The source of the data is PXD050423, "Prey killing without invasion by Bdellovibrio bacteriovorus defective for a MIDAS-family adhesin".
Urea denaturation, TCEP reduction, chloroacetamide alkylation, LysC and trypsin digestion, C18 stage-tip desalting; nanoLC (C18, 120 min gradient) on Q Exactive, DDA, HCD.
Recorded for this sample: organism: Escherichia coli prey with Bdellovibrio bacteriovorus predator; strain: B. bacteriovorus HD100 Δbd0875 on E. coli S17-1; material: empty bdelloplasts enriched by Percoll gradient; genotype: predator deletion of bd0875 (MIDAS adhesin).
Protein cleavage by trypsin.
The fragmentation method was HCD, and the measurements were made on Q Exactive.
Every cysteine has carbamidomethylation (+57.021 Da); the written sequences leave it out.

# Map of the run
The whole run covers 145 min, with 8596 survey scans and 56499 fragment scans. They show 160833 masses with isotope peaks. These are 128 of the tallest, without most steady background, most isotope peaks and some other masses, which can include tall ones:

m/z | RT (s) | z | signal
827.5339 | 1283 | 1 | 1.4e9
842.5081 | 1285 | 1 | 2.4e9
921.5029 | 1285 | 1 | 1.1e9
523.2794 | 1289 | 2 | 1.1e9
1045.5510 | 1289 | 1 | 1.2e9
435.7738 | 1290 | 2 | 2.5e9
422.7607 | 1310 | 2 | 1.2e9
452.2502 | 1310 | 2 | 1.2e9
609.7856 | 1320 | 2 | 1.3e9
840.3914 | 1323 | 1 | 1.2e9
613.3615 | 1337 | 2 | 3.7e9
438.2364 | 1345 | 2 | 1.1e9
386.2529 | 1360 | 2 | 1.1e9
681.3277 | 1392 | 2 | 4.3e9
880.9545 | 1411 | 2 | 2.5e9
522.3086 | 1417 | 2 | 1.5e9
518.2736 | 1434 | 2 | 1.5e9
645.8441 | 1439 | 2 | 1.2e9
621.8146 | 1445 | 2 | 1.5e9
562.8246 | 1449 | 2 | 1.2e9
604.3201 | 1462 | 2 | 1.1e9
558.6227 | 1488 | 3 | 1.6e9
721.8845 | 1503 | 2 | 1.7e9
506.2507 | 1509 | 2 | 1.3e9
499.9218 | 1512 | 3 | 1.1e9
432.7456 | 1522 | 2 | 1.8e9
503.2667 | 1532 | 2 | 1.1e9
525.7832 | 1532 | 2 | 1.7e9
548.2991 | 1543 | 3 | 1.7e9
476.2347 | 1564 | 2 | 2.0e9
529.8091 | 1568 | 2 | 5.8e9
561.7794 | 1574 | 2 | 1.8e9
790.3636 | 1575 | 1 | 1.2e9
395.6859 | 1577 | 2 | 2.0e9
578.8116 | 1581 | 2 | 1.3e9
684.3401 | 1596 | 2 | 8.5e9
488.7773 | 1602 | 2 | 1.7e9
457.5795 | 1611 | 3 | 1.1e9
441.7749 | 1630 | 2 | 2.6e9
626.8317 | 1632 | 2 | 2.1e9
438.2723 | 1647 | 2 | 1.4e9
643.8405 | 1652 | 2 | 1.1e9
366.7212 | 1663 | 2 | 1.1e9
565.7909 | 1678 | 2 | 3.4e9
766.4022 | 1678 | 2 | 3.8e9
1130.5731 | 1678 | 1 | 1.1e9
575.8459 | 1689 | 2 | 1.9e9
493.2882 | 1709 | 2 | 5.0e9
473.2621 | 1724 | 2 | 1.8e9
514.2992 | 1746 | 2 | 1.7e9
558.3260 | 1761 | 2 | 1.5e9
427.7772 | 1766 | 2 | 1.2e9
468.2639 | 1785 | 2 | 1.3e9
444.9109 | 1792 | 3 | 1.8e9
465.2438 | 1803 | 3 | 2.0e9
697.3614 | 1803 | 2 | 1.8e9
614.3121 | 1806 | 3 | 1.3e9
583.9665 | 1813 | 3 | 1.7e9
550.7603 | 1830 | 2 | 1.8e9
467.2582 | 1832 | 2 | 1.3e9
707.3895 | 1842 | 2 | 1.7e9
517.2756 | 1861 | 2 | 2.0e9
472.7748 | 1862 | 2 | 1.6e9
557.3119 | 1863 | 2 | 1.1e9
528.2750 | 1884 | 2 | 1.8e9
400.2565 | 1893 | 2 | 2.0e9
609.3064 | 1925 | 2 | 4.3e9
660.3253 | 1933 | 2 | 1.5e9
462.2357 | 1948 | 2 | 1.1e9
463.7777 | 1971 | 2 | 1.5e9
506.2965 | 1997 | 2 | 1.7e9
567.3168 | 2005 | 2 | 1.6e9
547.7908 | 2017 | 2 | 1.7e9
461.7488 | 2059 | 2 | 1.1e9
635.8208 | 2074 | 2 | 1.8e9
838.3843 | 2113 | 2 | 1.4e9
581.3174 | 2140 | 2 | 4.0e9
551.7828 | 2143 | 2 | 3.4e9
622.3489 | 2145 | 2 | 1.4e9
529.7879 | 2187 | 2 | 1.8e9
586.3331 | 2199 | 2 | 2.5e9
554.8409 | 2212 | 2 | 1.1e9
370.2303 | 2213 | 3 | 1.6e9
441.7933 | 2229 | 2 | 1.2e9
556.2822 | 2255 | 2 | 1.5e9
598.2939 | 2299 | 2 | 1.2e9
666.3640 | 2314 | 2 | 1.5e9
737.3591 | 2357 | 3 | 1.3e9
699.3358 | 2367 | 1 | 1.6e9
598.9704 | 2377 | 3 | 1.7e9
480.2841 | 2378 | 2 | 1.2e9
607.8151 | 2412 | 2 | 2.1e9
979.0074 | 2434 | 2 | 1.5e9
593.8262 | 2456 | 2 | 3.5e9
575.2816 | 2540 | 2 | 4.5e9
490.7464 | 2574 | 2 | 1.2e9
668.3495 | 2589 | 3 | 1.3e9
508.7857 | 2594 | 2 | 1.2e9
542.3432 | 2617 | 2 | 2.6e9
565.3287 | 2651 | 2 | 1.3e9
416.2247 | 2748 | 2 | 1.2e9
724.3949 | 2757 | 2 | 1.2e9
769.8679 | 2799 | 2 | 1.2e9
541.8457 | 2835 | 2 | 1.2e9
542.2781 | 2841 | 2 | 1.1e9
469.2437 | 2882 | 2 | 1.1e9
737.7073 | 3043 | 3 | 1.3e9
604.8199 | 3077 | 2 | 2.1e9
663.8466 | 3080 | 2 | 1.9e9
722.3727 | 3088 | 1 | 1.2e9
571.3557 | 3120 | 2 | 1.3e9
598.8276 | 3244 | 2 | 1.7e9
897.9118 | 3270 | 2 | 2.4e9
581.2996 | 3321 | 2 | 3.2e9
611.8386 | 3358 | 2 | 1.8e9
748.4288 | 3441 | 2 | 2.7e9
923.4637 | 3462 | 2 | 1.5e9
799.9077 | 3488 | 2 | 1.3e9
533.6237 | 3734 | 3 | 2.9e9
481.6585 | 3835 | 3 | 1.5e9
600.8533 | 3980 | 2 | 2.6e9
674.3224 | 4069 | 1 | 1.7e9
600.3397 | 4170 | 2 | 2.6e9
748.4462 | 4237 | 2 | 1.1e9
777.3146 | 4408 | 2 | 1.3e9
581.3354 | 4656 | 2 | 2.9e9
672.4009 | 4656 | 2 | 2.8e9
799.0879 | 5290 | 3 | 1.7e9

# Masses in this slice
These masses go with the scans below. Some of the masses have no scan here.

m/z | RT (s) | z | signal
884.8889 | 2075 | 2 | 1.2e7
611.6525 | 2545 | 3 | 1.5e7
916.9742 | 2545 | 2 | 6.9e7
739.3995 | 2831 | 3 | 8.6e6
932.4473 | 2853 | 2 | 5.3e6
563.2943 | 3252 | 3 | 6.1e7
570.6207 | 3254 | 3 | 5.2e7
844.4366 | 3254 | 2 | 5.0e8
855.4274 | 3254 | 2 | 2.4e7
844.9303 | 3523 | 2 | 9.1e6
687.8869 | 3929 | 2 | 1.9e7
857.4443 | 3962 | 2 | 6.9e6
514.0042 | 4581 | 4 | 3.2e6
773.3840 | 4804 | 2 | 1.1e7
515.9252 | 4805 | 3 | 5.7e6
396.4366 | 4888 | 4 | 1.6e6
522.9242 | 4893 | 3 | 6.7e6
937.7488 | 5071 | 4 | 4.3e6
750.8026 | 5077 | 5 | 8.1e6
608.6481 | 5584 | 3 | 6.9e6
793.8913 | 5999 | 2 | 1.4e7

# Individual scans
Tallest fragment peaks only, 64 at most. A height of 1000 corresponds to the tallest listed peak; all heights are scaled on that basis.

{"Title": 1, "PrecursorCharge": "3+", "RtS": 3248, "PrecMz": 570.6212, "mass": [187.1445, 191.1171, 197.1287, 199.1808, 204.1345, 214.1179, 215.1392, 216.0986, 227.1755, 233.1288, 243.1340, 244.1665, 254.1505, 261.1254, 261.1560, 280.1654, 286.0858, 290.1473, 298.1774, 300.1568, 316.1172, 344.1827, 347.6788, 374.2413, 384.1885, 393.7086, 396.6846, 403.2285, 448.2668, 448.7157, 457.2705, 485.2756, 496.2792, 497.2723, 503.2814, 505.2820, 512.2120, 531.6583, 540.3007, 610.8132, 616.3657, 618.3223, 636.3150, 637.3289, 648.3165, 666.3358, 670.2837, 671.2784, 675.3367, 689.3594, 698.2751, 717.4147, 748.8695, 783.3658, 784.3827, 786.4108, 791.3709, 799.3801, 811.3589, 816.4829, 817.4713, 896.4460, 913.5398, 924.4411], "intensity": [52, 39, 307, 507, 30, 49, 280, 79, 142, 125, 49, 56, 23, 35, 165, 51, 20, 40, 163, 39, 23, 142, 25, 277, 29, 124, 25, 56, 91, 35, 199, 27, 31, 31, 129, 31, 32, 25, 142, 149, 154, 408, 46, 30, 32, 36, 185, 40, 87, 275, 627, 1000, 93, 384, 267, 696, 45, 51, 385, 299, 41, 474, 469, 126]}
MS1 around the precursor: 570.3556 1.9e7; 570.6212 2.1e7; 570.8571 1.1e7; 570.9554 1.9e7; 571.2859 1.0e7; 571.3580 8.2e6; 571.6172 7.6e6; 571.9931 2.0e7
Putative peptide: AAAFEGELIPASQIDR with a sodium ion in place of a proton (+21.982 Da) (unlocalised) [90%]
Ions assigned: 786.4108 [y7], 698.2751 [b7], 896.4460 [a9], 618.3223 [y5], 811.3589 [b8], 783.3658 [a8], 689.3594 [y6], 784.3827 [y14^2], 670.2837 [a7], 610.8132 [y11^2], 924.4411 [b9], 393.7086 [y7^2], 748.8695 [y13^2], 675.3367 [y12^2], 403.2285 [y3], 214.1179 [b3], 290.1473 [y2], 666.3358 [y12-H2O^2], 497.2723 [int(PASQI)], 384.1885 [int(PASQ)]

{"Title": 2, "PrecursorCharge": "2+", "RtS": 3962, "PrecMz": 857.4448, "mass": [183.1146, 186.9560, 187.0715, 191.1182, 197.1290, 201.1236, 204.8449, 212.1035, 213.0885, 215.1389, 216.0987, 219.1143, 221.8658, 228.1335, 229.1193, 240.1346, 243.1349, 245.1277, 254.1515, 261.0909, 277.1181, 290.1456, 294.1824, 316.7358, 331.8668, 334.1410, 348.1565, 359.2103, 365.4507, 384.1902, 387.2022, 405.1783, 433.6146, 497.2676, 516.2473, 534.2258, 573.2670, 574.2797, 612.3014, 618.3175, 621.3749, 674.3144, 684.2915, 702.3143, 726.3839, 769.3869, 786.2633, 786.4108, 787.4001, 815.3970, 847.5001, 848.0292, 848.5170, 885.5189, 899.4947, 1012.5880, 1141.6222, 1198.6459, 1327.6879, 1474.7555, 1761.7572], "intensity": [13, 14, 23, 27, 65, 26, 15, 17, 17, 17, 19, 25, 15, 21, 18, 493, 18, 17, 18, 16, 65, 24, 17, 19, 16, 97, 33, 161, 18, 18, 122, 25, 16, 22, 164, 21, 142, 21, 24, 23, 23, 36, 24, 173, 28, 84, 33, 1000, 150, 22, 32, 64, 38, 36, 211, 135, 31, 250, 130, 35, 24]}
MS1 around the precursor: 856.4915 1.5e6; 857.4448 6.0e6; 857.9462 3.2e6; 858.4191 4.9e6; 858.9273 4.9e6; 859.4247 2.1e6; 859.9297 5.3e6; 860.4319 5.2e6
Compared with scan 1, this peptide measures about 4.03 Da heavier. The peaks in common include that scan's y2, y5 and y7. Shifted by that mass: scan 1's b7 to 702.3143, b8 to 815.3970.
Putative peptide: [Delta:H(2)C(2)]-AAAFEGELIPASQIDR [90%]
Ions assigned: 786.4108 [y7], 240.1346 [b3], 1198.6459 [y11], 899.4947 [y8], 702.3143 [b7], 516.2473 [b5], 359.2103 [a4], 787.4001 [a8], 573.2670 [b6], 1012.5880 [y9], 1327.6879 [y12], 387.2022 [b4], 334.1410 [int(FEG)], 769.3869 [y7-NH3], 277.1181 [int(FE)], 674.3144 [a7], 1474.7555 [y13], 348.1565 [int(AFE)], 1141.6222 [y10], 191.1182 [int(AF-CO)], 201.1236 [int(ID-CO)], 405.1783 [int(AFEG)], 219.1143 [int(AF)], 612.3014 [int(PASQID)], 290.1456 [y2], 187.0715 [int(EG)], 618.3175 [y5], 815.3970 [b8], 216.0987 [int(SQ)], 229.1193 [int(ID)], 243.1349 [int(EL)], 384.1902 [int(PASQ)], 215.1389 [int(EL-CO)]

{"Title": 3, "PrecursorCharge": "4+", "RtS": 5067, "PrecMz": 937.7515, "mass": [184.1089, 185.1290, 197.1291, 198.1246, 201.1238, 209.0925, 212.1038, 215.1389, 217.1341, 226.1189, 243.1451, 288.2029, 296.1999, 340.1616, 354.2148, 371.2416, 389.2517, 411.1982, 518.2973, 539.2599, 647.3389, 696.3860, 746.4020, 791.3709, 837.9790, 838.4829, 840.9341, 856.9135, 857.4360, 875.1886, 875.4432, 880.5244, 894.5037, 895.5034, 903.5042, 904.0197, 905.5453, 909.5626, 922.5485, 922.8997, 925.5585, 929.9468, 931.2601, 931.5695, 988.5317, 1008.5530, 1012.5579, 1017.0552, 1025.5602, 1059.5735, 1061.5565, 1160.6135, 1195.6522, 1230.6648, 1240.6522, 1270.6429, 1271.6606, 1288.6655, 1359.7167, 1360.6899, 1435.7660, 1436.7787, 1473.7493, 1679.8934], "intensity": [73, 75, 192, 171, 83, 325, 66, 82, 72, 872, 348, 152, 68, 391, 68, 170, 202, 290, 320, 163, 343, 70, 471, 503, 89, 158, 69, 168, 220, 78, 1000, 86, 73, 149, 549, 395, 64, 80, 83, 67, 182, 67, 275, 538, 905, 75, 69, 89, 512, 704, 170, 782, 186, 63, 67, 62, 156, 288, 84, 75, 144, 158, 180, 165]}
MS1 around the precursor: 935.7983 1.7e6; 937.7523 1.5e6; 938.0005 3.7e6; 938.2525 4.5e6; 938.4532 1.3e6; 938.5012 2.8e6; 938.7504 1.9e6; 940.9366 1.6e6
Putative peptide: NKKPVVALESTIISHGMPFPQNAQTAIEVEETIR [99%]
Ions assigned: 875.4432 [y7], 988.5317 [y8], 226.1189 [b2-NH3], 1160.6135 [y10], 1059.5735 [y9], 903.5042 [b17^2], 1025.5602 [b19^2], 746.4020 [y6], 340.1616 [int(PQN)], 243.1451 [b2], 647.3389 [y5], 518.2973 [y4], 411.1982 [int(PQNA)], 1288.6655 [y11], 857.4360 [y7-H2O], 389.2517 [y3], 197.1291 [int(PV)], 1473.7493 [y13], 371.2416 [b3], 539.2599 [int(PQNAQ)], 838.4829 [b16^2+i], 1271.6606 [y11-NH3], 288.2029 [y2], 837.9790 [b16^2], 1017.0552 [b19-NH3^2], 1359.7167 [y12], 201.1238 [int(IS)], 215.1389 [int(TI)], 185.1290 [int(AL)], 894.5037 [b17-H2O^2], 840.9341 [y15-H2O^2], 354.2148 [b3-NH3], 1230.6648 [b23^2], 1270.6429 [y11-H2O]

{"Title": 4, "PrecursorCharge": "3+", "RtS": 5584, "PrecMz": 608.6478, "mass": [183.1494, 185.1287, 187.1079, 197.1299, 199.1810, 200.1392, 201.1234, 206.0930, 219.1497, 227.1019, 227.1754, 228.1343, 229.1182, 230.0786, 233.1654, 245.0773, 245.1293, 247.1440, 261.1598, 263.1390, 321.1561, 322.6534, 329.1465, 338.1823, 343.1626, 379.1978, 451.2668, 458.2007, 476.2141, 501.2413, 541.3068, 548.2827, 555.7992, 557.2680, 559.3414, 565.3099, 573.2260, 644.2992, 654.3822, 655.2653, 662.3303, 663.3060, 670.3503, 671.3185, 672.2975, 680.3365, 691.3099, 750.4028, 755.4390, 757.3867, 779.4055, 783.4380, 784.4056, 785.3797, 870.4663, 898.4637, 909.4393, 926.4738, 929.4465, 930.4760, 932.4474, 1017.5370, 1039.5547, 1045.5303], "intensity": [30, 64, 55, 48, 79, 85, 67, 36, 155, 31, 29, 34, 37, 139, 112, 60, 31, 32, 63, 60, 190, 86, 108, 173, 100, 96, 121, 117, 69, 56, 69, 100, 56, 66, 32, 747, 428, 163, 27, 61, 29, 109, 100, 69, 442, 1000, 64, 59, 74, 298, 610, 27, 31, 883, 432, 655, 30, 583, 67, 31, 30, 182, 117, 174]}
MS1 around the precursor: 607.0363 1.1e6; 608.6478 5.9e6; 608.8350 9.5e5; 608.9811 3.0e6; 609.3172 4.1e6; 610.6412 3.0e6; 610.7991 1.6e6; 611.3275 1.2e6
Putative peptide: DEGRDVLLFVDNIYR [99%]
Ions assigned: 680.3365 [y5], 785.3797 [b7], 565.3099 [y4], 898.4637 [b8], 779.4055 [y6], 926.4738 [y7], 672.2975 [b6], 870.4663 [a8], 573.2260 [b5], 757.3867 [a7], 321.1561 [y2-NH3], 1017.5370 [a9], 1045.5303 [b9], 338.1823 [y2], 644.2992 [a6], 219.1497 [int(FV-CO)], 230.0786 [int(DN)], 451.2668 [y3], 458.2007 [b4], 1039.5547 [y8], 233.1654 [int(LF-CO)], 663.3060 [y5-NH3], 329.1465 [int(VDN)], 548.2827 [y4-NH3], 343.1626 [int(DNI)], 200.1392 [int(NI-CO)], 199.1810 [int(LL-CO)], 476.2141 [int(FVDN)], 261.1598 [int(LF)], 655.2653 [b6-NH3], 245.0773 [b2], 228.1343 [int(NI)], 247.1440 [int(FV)], 909.4393 [y7-NH3], 227.1754 [int(LL)], 662.3303 [y5-H2O]

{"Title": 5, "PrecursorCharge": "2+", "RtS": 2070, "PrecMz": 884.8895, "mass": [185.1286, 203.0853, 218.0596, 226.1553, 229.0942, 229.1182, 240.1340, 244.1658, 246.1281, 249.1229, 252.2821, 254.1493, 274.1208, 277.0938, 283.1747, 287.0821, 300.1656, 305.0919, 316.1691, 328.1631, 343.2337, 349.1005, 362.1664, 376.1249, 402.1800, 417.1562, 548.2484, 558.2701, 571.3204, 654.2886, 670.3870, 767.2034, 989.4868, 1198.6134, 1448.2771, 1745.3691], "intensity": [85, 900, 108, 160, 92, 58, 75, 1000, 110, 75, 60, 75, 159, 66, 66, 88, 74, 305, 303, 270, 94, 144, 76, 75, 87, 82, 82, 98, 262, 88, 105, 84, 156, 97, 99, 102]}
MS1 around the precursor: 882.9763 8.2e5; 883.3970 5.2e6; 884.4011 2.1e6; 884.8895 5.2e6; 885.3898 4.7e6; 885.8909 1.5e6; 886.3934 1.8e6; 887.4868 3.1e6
Putative peptide: MAICGSCGMMVNNVPK [90%]
Ions assigned: 244.1658 [y2], 203.0853 [b2], 305.0919 [int(CGS)], 316.1691 [b3], 328.1631 [int(VNN)], 571.3204 [y5], 226.1553 [y2-H2O], 274.1208 [int(IC)], 989.4868 [y9], 349.1005 [int(CGM)], 246.1281 [int(IC-CO)], 218.0596 [int(CG)], 670.3870 [y6], 343.2337 [y3], 229.0942 [int(NN)], 287.0821 [int(CGS-H2O)], 402.1800 [int(AICG)], 185.1286 [int(AI)]

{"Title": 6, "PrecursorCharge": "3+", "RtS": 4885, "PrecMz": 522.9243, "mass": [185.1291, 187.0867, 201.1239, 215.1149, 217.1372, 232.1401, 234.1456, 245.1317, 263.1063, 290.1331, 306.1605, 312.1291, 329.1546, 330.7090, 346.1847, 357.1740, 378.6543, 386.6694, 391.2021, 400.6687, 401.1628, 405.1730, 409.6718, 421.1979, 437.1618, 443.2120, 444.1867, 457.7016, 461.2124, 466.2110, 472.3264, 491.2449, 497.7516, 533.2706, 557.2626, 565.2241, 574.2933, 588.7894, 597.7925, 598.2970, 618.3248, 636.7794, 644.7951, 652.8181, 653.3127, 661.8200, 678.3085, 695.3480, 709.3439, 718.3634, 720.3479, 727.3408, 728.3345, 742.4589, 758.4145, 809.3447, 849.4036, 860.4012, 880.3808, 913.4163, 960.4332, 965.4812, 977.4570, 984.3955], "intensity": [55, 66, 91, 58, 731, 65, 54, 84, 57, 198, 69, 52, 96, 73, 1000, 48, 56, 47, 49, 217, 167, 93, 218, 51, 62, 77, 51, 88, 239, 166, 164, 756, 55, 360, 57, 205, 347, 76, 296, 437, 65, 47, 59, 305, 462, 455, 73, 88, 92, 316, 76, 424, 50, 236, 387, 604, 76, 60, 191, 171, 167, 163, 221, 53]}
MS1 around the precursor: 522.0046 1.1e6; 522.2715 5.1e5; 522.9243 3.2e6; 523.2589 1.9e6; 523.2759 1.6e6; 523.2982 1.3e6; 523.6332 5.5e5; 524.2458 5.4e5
Putative peptide: MLQEAVDALLDNGR and a sodium ion in place of a proton (+21.982 Da), position not fixed by the fragments [90%]
Ions assigned: 346.1847 [y3], 217.1372 [a2], 809.3447 [b7], 653.3127 [y12-NH3^2], 661.8200 [y12^2], 598.2970 [y11^2+i], 758.4145 [y7], 533.2706 [y10^2], 574.2933 [y5], 718.3634 [y13^2], 652.8181 [y12-H2O^2], 597.7925 [y11^2], 461.2124 [y4], 977.4570 [y9-NH3], 880.3808 [b8], 329.1546 [y3-NH3], 245.1317 [b2], 588.7894 [y11-H2O^2], 232.1401 [y2], 437.1618 [int(EAVD[Cation:Na])], 215.1149 [y2-NH3], 557.2626 [y5-NH3], 497.7516 [y9^2], 185.1291 [int(AL)], 444.1867 [y4-NH3]

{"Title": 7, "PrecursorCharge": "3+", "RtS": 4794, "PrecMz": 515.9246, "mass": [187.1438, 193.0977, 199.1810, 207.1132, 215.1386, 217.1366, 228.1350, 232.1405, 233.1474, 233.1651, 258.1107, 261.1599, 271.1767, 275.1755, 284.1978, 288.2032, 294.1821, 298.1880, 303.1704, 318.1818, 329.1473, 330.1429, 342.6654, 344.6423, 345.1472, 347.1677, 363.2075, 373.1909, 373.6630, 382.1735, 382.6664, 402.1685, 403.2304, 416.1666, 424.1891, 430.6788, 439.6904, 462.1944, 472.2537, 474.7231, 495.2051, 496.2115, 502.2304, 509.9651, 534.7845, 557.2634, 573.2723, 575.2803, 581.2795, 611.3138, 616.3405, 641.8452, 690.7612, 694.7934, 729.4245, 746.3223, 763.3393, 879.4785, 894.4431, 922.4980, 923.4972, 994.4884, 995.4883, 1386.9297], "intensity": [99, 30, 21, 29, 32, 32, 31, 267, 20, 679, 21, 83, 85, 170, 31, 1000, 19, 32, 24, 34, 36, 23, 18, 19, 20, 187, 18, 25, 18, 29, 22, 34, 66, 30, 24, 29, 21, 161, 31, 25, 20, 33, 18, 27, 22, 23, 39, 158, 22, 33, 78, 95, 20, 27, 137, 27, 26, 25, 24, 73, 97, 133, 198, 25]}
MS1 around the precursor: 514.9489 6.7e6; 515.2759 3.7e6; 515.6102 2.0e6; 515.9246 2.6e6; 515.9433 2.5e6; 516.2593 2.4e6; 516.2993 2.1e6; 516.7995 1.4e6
Putative peptide: MLQEAVDALLDN[Deamidated]GR [99%]
Ions assigned: 232.1405 [y2], 347.1677 [y3], 462.1944 [y4], 575.2803 [y5], 573.2723 [b5], 217.1366 [a2], 373.1909 [b3], 557.2634 [y5-H2O], 330.1429 [y3-NH3], 502.2304 [b4]

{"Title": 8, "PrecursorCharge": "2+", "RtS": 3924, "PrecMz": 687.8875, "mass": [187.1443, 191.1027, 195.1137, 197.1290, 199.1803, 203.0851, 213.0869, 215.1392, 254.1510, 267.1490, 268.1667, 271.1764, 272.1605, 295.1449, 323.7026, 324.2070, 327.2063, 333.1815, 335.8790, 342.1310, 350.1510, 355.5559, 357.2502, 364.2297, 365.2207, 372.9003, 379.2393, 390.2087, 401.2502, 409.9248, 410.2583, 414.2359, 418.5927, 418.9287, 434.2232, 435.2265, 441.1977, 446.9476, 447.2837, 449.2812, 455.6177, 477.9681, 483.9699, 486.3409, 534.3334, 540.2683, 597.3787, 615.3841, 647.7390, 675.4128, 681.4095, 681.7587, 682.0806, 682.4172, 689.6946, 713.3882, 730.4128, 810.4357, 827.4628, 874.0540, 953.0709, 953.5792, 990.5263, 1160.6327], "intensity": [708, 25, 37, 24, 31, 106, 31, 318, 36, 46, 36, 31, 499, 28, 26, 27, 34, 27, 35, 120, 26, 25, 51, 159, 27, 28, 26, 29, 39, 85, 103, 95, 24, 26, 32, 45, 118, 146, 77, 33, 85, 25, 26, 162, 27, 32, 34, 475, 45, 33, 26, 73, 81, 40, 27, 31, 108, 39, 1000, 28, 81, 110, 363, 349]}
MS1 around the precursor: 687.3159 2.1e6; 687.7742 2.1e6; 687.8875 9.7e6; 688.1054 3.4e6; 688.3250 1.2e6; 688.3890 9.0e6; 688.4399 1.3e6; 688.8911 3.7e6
Putative peptide: TLGLYPDEVVLR [99%]
Ions assigned: 827.4628 [y7], 187.1443 [a2], 272.1605 [b3], 615.3841 [y5], 990.5263 [y8], 1160.6327 [y10], 215.1392 [b2], 486.3409 [y4], 342.1310 [int(PDE)], 441.1977 [int(PDEV)], 730.4128 [y6], 414.2359 [y7^2], 810.4357 [y7-NH3], 254.1510 [b3-H2O], 597.3787 [y5-H2O], 540.2683 [int(PDEVV)], 213.0869 [int(PD)], 271.1764 [y2-NH3], 713.3882 [y6-NH3], 197.1290 [b2-H2O]

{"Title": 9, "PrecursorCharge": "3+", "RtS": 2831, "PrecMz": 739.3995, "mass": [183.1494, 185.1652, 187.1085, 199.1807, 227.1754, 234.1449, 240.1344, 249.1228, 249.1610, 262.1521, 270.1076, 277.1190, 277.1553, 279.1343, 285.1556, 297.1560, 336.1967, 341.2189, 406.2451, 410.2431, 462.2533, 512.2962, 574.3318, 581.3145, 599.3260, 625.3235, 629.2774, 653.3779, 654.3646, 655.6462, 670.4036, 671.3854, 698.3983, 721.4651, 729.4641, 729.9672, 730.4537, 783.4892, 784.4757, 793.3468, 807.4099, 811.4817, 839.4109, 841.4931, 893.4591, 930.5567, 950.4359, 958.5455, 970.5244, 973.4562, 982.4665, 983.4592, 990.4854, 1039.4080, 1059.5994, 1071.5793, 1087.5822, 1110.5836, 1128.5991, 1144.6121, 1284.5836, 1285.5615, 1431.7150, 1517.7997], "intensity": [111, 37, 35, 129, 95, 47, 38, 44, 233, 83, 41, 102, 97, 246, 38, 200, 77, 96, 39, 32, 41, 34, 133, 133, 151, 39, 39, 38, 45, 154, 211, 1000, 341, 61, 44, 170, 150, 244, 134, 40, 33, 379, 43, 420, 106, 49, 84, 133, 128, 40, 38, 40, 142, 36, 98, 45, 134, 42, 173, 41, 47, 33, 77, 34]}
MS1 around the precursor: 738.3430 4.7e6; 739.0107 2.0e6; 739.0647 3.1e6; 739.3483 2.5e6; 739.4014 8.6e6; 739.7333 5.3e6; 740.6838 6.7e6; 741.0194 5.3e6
Putative peptide: RVAGQSVIFEGTEGLPAQISR at M+1 [99%]
Ions assigned: 671.3854 [y6], 841.4931 [y8], 811.4817 [b8], 698.3983 [b7], 783.4892 [a8], 670.4036 [a7], 297.1560 [int(PAQ)], 1128.5991 [y11], 599.3260 [b6], 1087.5822 [b10], 784.4757 [y7], 581.3145 [b6-H2O], 574.3318 [y5], 958.5455 [b9], 970.5244 [y9], 277.1190 [int(FE)], 1059.5994 [a10], 262.1521 [y2], 1431.7150 [b14], 336.1967 [y6^2], 930.5567 [a9], 1071.5793 [y10], 654.3646 [y6-NH3], 249.1228 [int(FE-CO)], 1110.5836 [y11-H2O], 1144.6121 [b11], 406.2451 [b8^2], 653.3779 [y6-H2O], 187.1085 [int(SV)], 512.2962 [b5], 1517.7997 [y14], 410.2431 [int(LPAQ)]

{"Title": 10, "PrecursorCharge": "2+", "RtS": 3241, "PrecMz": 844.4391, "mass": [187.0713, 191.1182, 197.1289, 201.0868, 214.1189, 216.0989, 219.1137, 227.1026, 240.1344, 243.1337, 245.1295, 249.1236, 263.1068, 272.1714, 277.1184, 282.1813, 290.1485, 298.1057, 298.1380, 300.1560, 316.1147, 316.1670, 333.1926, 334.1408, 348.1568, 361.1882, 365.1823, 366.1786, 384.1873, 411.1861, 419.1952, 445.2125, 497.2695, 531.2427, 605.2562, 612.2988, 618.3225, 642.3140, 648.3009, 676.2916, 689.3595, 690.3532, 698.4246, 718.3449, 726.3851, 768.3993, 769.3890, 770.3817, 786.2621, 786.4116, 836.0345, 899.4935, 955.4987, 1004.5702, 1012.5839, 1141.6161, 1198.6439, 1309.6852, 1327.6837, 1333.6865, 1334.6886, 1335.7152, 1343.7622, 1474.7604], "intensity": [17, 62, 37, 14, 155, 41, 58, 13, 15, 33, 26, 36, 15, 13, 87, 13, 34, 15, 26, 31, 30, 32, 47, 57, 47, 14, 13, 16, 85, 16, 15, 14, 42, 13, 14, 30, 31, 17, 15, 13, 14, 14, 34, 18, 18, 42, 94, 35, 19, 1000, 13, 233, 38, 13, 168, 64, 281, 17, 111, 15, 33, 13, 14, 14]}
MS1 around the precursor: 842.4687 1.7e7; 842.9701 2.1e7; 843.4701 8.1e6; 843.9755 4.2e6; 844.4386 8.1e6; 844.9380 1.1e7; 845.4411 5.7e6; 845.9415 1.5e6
Against scan 1, the neutral mass is about 21.98 Da lighter. The peaks in common include scan 1's b3, y2, y5, y6 and y7. Moved by the same mass: that scan's b7 to 676.2916.
Putative peptide: AAAFEGELIPASQIDR [99%]
Ions assigned: 786.4116 [y7], 1198.6439 [y11], 899.4935 [y8], 1012.5839 [y9], 214.1189 [b3], 1327.6837 [y12], 769.3890 [y7-NH3], 277.1184 [int(FE)], 384.1873 [int(PASQ)], 1141.6161 [y10], 191.1182 [int(AF-CO)], 219.1137 [int(AF)], 334.1408 [int(FEG)], 333.1926 [a4], 348.1568 [int(AFE)], 768.3993 [y7-H2O], 497.2695 [int(PASQI)], 216.0989 [int(SQ)], 249.1236 [int(FE-CO)], 290.1485 [y2], 243.1337 [int(EL)], 300.1560 [int(GEL)], 618.3225 [y5], 316.1147 [int(EGE)], 612.2988 [int(PASQID)], 1309.6852 [y12-H2O], 187.0713 [int(EG)], 419.1952 [int(AAFE)], 648.3009 [a7], 298.1057 [int(EGE-H2O)], 361.1882 [b4], 689.3595 [y6], 1474.7604 [y13], 282.1813 [int(IPA)], 676.2916 [b7]

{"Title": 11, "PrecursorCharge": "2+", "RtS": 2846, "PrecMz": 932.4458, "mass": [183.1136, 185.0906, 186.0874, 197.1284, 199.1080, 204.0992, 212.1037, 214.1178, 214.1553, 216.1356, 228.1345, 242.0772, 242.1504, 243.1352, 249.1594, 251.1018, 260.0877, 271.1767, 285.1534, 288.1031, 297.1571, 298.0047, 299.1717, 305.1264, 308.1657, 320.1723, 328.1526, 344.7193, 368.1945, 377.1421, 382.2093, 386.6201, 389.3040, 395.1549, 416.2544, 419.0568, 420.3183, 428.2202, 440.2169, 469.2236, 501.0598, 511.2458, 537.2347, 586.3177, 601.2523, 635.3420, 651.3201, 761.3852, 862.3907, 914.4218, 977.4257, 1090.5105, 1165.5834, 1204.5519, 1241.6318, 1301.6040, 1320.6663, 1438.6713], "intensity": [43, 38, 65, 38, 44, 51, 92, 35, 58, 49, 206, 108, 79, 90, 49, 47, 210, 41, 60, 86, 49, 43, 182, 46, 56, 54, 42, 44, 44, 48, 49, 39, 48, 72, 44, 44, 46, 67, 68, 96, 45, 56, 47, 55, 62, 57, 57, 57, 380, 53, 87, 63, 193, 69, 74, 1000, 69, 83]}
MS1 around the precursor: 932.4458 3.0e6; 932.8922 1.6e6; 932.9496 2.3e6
Putative peptide: LNPTHPNIDYVMYMR [99%]
Ions assigned: 1301.6040 [y10], 862.3907 [y6], 228.1345 [b2], 469.2236 [y3], 212.1037 [int(NP)], 977.4257 [y7], 1438.6713 [y11], 1204.5519 [y9], 440.2169 [int(PNID)], 1090.5105 [y8], 199.1080 [int(PT)]

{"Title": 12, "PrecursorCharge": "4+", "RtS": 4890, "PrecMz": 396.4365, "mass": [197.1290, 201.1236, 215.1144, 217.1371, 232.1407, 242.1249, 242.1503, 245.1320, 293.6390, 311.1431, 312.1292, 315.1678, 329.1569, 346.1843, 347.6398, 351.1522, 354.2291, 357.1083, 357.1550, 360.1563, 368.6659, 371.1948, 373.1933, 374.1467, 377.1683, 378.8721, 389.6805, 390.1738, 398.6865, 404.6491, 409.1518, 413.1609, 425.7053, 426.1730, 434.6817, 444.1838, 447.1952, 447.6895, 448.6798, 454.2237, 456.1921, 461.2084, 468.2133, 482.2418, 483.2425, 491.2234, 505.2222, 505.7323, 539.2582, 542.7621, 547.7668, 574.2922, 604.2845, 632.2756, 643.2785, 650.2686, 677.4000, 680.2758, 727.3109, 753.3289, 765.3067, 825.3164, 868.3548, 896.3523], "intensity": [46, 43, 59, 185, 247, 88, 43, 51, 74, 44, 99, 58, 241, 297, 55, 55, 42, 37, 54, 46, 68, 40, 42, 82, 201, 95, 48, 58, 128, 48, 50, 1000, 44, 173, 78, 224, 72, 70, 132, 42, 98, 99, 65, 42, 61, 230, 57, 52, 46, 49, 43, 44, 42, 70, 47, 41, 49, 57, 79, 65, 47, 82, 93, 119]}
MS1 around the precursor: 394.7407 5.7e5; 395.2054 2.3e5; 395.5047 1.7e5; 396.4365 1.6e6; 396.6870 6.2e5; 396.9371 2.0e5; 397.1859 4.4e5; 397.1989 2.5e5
Relative to scan 6, the neutral mass is about 15.97 Da heavier. Recurring here: that scan's b2, y2, y3, y4 and y5. Shifted by that mass, divided by the ion's charge: scan 6's b7 to 825.3164, b8 to 896.3523, y9^2 to 505.7323.
Putative peptide: MLQEAVDALLDNGR with a calcium ion in place of two protons (+37.947 Da); the site is not settled [90%]
Ions assigned: 346.1843 [y3], 232.1407 [y2], 329.1569 [y3-NH3], 444.1838 [y4-NH3], 217.1371 [a2], 896.3523 [b8], 461.2084 [y4], 456.1921 [y8^2], 868.3548 [a8], 825.3164 [b7], 447.1952 [y8-H2O^2], 447.6895 [y8-NH3^2], 215.1144 [y2-NH3], 505.7323 [y9^2], 245.1320 [b2], 574.2922 [y5], 373.1933 [b3], 371.1948 [y7-NH3^2]

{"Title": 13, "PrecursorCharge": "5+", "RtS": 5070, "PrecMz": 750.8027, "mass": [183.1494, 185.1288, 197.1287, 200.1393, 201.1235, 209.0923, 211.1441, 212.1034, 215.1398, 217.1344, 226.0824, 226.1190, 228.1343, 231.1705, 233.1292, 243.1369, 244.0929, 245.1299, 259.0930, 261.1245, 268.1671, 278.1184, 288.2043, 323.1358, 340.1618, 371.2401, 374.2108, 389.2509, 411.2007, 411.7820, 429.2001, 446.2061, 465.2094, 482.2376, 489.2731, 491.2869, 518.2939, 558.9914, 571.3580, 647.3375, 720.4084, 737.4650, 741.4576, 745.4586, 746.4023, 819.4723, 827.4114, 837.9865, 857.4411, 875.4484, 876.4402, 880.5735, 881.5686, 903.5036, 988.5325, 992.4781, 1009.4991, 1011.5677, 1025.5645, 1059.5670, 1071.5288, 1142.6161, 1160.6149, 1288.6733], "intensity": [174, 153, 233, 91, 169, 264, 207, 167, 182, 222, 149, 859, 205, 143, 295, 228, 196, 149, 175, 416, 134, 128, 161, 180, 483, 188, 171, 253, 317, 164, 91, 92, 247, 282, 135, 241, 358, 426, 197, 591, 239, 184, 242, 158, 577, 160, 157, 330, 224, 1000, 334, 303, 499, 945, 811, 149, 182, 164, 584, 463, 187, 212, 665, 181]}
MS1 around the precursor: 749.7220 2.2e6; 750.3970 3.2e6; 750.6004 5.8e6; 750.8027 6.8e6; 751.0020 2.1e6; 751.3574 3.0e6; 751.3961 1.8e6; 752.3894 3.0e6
Putative peptide: NKKPVVALESTIISHGMPFPQNAQTAIEVEETIR at M+2 [85%]
Ions assigned: 875.4484 [y7], 903.5036 [b17^2], 226.1190 [b2-NH3], 988.5325 [y8], 1160.6149 [y10], 647.3375 [y5], 1025.5645 [b19^2], 746.4023 [y6], 340.1618 [int(PQN)], 1059.5670 [y9], 558.9914 [b16^3], 518.2939 [y4], 837.9865 [b16^2], 411.2007 [int(PQNA)], 389.2509 [y3], 197.1287 [int(PV)], 857.4411 [y7-H2O], 217.1344 [int(PF-CO)], 1142.6161 [y10-H2O], 371.2401 [b3], 737.4650 [b7], 215.1398 [int(TI)], 1288.6733 [y11], 259.0930 [int(EE)], 201.1235 [int(IS)], 288.2043 [y2], 185.1288 [int(AL)], 245.1299 [int(PF)]

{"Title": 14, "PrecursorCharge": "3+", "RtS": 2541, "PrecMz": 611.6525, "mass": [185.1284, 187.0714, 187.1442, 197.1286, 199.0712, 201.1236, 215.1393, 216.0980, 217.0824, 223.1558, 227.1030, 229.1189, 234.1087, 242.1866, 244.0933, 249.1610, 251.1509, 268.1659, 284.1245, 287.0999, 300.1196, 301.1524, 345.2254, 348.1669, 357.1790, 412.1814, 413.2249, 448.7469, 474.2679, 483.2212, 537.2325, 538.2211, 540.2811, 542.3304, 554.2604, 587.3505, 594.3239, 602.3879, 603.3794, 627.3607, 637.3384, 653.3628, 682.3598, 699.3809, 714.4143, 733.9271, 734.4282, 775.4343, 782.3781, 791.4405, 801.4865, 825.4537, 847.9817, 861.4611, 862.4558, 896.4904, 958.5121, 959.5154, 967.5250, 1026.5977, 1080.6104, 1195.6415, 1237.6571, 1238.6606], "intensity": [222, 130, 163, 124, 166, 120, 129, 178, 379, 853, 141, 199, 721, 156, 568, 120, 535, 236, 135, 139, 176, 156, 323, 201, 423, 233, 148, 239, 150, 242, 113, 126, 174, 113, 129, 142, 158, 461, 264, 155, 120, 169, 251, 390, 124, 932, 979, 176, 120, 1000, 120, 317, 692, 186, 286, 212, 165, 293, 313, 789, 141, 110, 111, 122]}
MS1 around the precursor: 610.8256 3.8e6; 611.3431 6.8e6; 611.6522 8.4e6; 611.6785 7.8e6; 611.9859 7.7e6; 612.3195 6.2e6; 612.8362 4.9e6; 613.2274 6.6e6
Putative peptide: ATLKPEGQAALDQLYSQ [85%]
Ions assigned: 234.1087 [y2], 217.0824 [y2-NH3], 825.4537 [b8], 967.5250 [b10], 448.7469 [b9^2], 268.1659 [b3-H2O], 896.4904 [b9], 216.0980 [y2-H2O], 413.2249 [b8^2], 1080.6104 [b11], 1195.6415 [b12]

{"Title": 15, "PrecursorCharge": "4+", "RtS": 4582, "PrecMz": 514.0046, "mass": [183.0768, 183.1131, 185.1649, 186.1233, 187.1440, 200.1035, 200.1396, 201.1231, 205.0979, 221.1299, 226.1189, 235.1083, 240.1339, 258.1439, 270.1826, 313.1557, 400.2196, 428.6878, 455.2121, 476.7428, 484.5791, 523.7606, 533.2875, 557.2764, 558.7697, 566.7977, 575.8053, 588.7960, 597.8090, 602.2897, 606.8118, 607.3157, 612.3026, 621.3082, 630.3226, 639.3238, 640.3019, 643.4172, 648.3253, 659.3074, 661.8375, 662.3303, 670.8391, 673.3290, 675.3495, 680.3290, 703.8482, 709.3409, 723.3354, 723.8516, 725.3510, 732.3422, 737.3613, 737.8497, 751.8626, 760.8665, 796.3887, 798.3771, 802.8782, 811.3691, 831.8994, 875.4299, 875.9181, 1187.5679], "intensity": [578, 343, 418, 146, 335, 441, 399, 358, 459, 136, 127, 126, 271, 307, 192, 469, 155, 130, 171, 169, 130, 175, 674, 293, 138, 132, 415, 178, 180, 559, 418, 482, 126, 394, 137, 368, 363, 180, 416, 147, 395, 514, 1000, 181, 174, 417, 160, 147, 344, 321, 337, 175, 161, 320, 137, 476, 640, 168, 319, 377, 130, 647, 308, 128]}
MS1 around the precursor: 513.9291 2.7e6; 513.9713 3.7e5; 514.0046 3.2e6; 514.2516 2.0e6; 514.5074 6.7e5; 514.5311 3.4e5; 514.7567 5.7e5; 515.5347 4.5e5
Putative peptide: FGVSAAAAVAVAAGPVEAAEEK with a calcium ion in place of two protons (+37.947 Da); the site is not settled [40%]
Ions assigned: 875.4299 [y19^2], 796.3887 [y17^2], 760.8665 [y16^2], 205.0979 [b2], 640.3019 [y13^2], 725.3510 [y15^2], 258.1439 [y2-H2O], 675.3495 [b8], 751.8626 [y16-H2O^2], 831.8994 [y18^2]

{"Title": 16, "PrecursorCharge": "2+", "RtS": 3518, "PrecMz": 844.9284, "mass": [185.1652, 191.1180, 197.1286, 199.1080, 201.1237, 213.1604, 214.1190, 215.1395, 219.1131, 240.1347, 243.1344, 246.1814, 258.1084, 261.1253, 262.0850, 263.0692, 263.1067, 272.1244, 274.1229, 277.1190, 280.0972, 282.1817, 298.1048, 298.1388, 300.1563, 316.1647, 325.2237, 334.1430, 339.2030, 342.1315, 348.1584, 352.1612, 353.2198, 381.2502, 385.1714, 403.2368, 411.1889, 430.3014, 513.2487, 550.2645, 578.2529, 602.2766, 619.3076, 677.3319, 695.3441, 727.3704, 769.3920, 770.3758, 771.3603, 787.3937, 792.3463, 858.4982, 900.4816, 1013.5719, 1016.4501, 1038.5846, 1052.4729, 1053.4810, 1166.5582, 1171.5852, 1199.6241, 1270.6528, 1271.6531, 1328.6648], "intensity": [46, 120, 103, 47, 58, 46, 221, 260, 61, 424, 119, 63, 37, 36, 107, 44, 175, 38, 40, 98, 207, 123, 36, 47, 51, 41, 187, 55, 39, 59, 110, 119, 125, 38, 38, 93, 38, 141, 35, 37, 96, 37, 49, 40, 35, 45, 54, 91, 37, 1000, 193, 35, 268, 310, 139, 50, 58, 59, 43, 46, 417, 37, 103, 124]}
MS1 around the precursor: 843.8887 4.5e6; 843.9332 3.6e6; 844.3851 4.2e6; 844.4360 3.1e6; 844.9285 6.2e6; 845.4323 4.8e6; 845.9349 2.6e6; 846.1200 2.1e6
Against scan 10, this peptide measures about 0.98 Da heavier. Shared peaks include that scan's b3. Moved by the same mass: that scan's y5 to 619.3076, y7 to 787.3937, y8 to 900.4816, y9 to 1013.5719, y11 to 1199.6241.
Putative peptide: AAAFEGELIPASQ[Deamidated]IDR [95%]
Ions assigned: 787.3937 [y7], 1199.6241 [y11], 1013.5719 [y9], 900.4816 [y8], 214.1190 [b3], 1328.6648 [y12], 282.1817 [int(IPA)], 348.1584 [int(AFE)], 403.2368 [y3], 770.3758 [y7-NH3], 334.1430 [int(FEG)], 769.3920 [y7-H2O], 300.1563 [int(GEL)], 619.3076 [y5], 385.1714 [int(PASQ[Deamidated])], 602.2766 [y5-NH3], 771.3603 [b8-H2O]

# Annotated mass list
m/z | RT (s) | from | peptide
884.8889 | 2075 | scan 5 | MAICGSCGMMVNNVPK
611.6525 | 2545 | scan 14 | ATLKPEGQAALDQLYSQ
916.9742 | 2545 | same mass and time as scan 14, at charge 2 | ATLKPEGQAALDQLYSQ
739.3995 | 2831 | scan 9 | RVAGQSVIFEGTEGLPAQISR at M+1
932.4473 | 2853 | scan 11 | LNPTHPNIDYVMYMR
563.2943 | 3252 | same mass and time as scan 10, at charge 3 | AAAFEGELIPASQIDR
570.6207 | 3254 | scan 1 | AAAFEGELIPASQIDR plus a sodium ion in place of a proton (+21.982 Da), site not determined
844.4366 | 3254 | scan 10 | AAAFEGELIPASQIDR
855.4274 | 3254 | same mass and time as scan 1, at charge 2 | AAAFEGELIPASQIDR + a sodium ion in place of a proton (+21.982 Da) (site open)
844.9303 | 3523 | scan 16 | AAAFEGELIPASQ[Deamidated]IDR
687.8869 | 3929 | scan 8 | TLGLYPDEVVLR
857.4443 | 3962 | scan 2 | [Delta:H(2)C(2)]-AAAFEGELIPASQIDR
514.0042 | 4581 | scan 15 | FGVSAAAAVAVAAGPVEAAEEK with a calcium ion in place of two protons (+37.947 Da) (unlocalised) (only a guess)
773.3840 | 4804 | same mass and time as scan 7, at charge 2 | MLQEAVDALLDN[Deamidated]GR
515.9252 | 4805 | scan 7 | MLQEAVDALLDN[Deamidated]GR
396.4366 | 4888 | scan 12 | MLQEAVDALLDNGR and a calcium ion in place of two protons (+37.947 Da), position not fixed by the fragments
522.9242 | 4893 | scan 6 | MLQEAVDALLDNGR + a sodium ion in place of a proton (+21.982 Da) (site open)
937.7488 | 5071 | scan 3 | NKKPVVALESTIISHGMPFPQNAQTAIEVEETIR
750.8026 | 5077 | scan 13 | NKKPVVALESTIISHGMPFPQNAQTAIEVEETIR at M+2
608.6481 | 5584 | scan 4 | DEGRDVLLFVDNIYR
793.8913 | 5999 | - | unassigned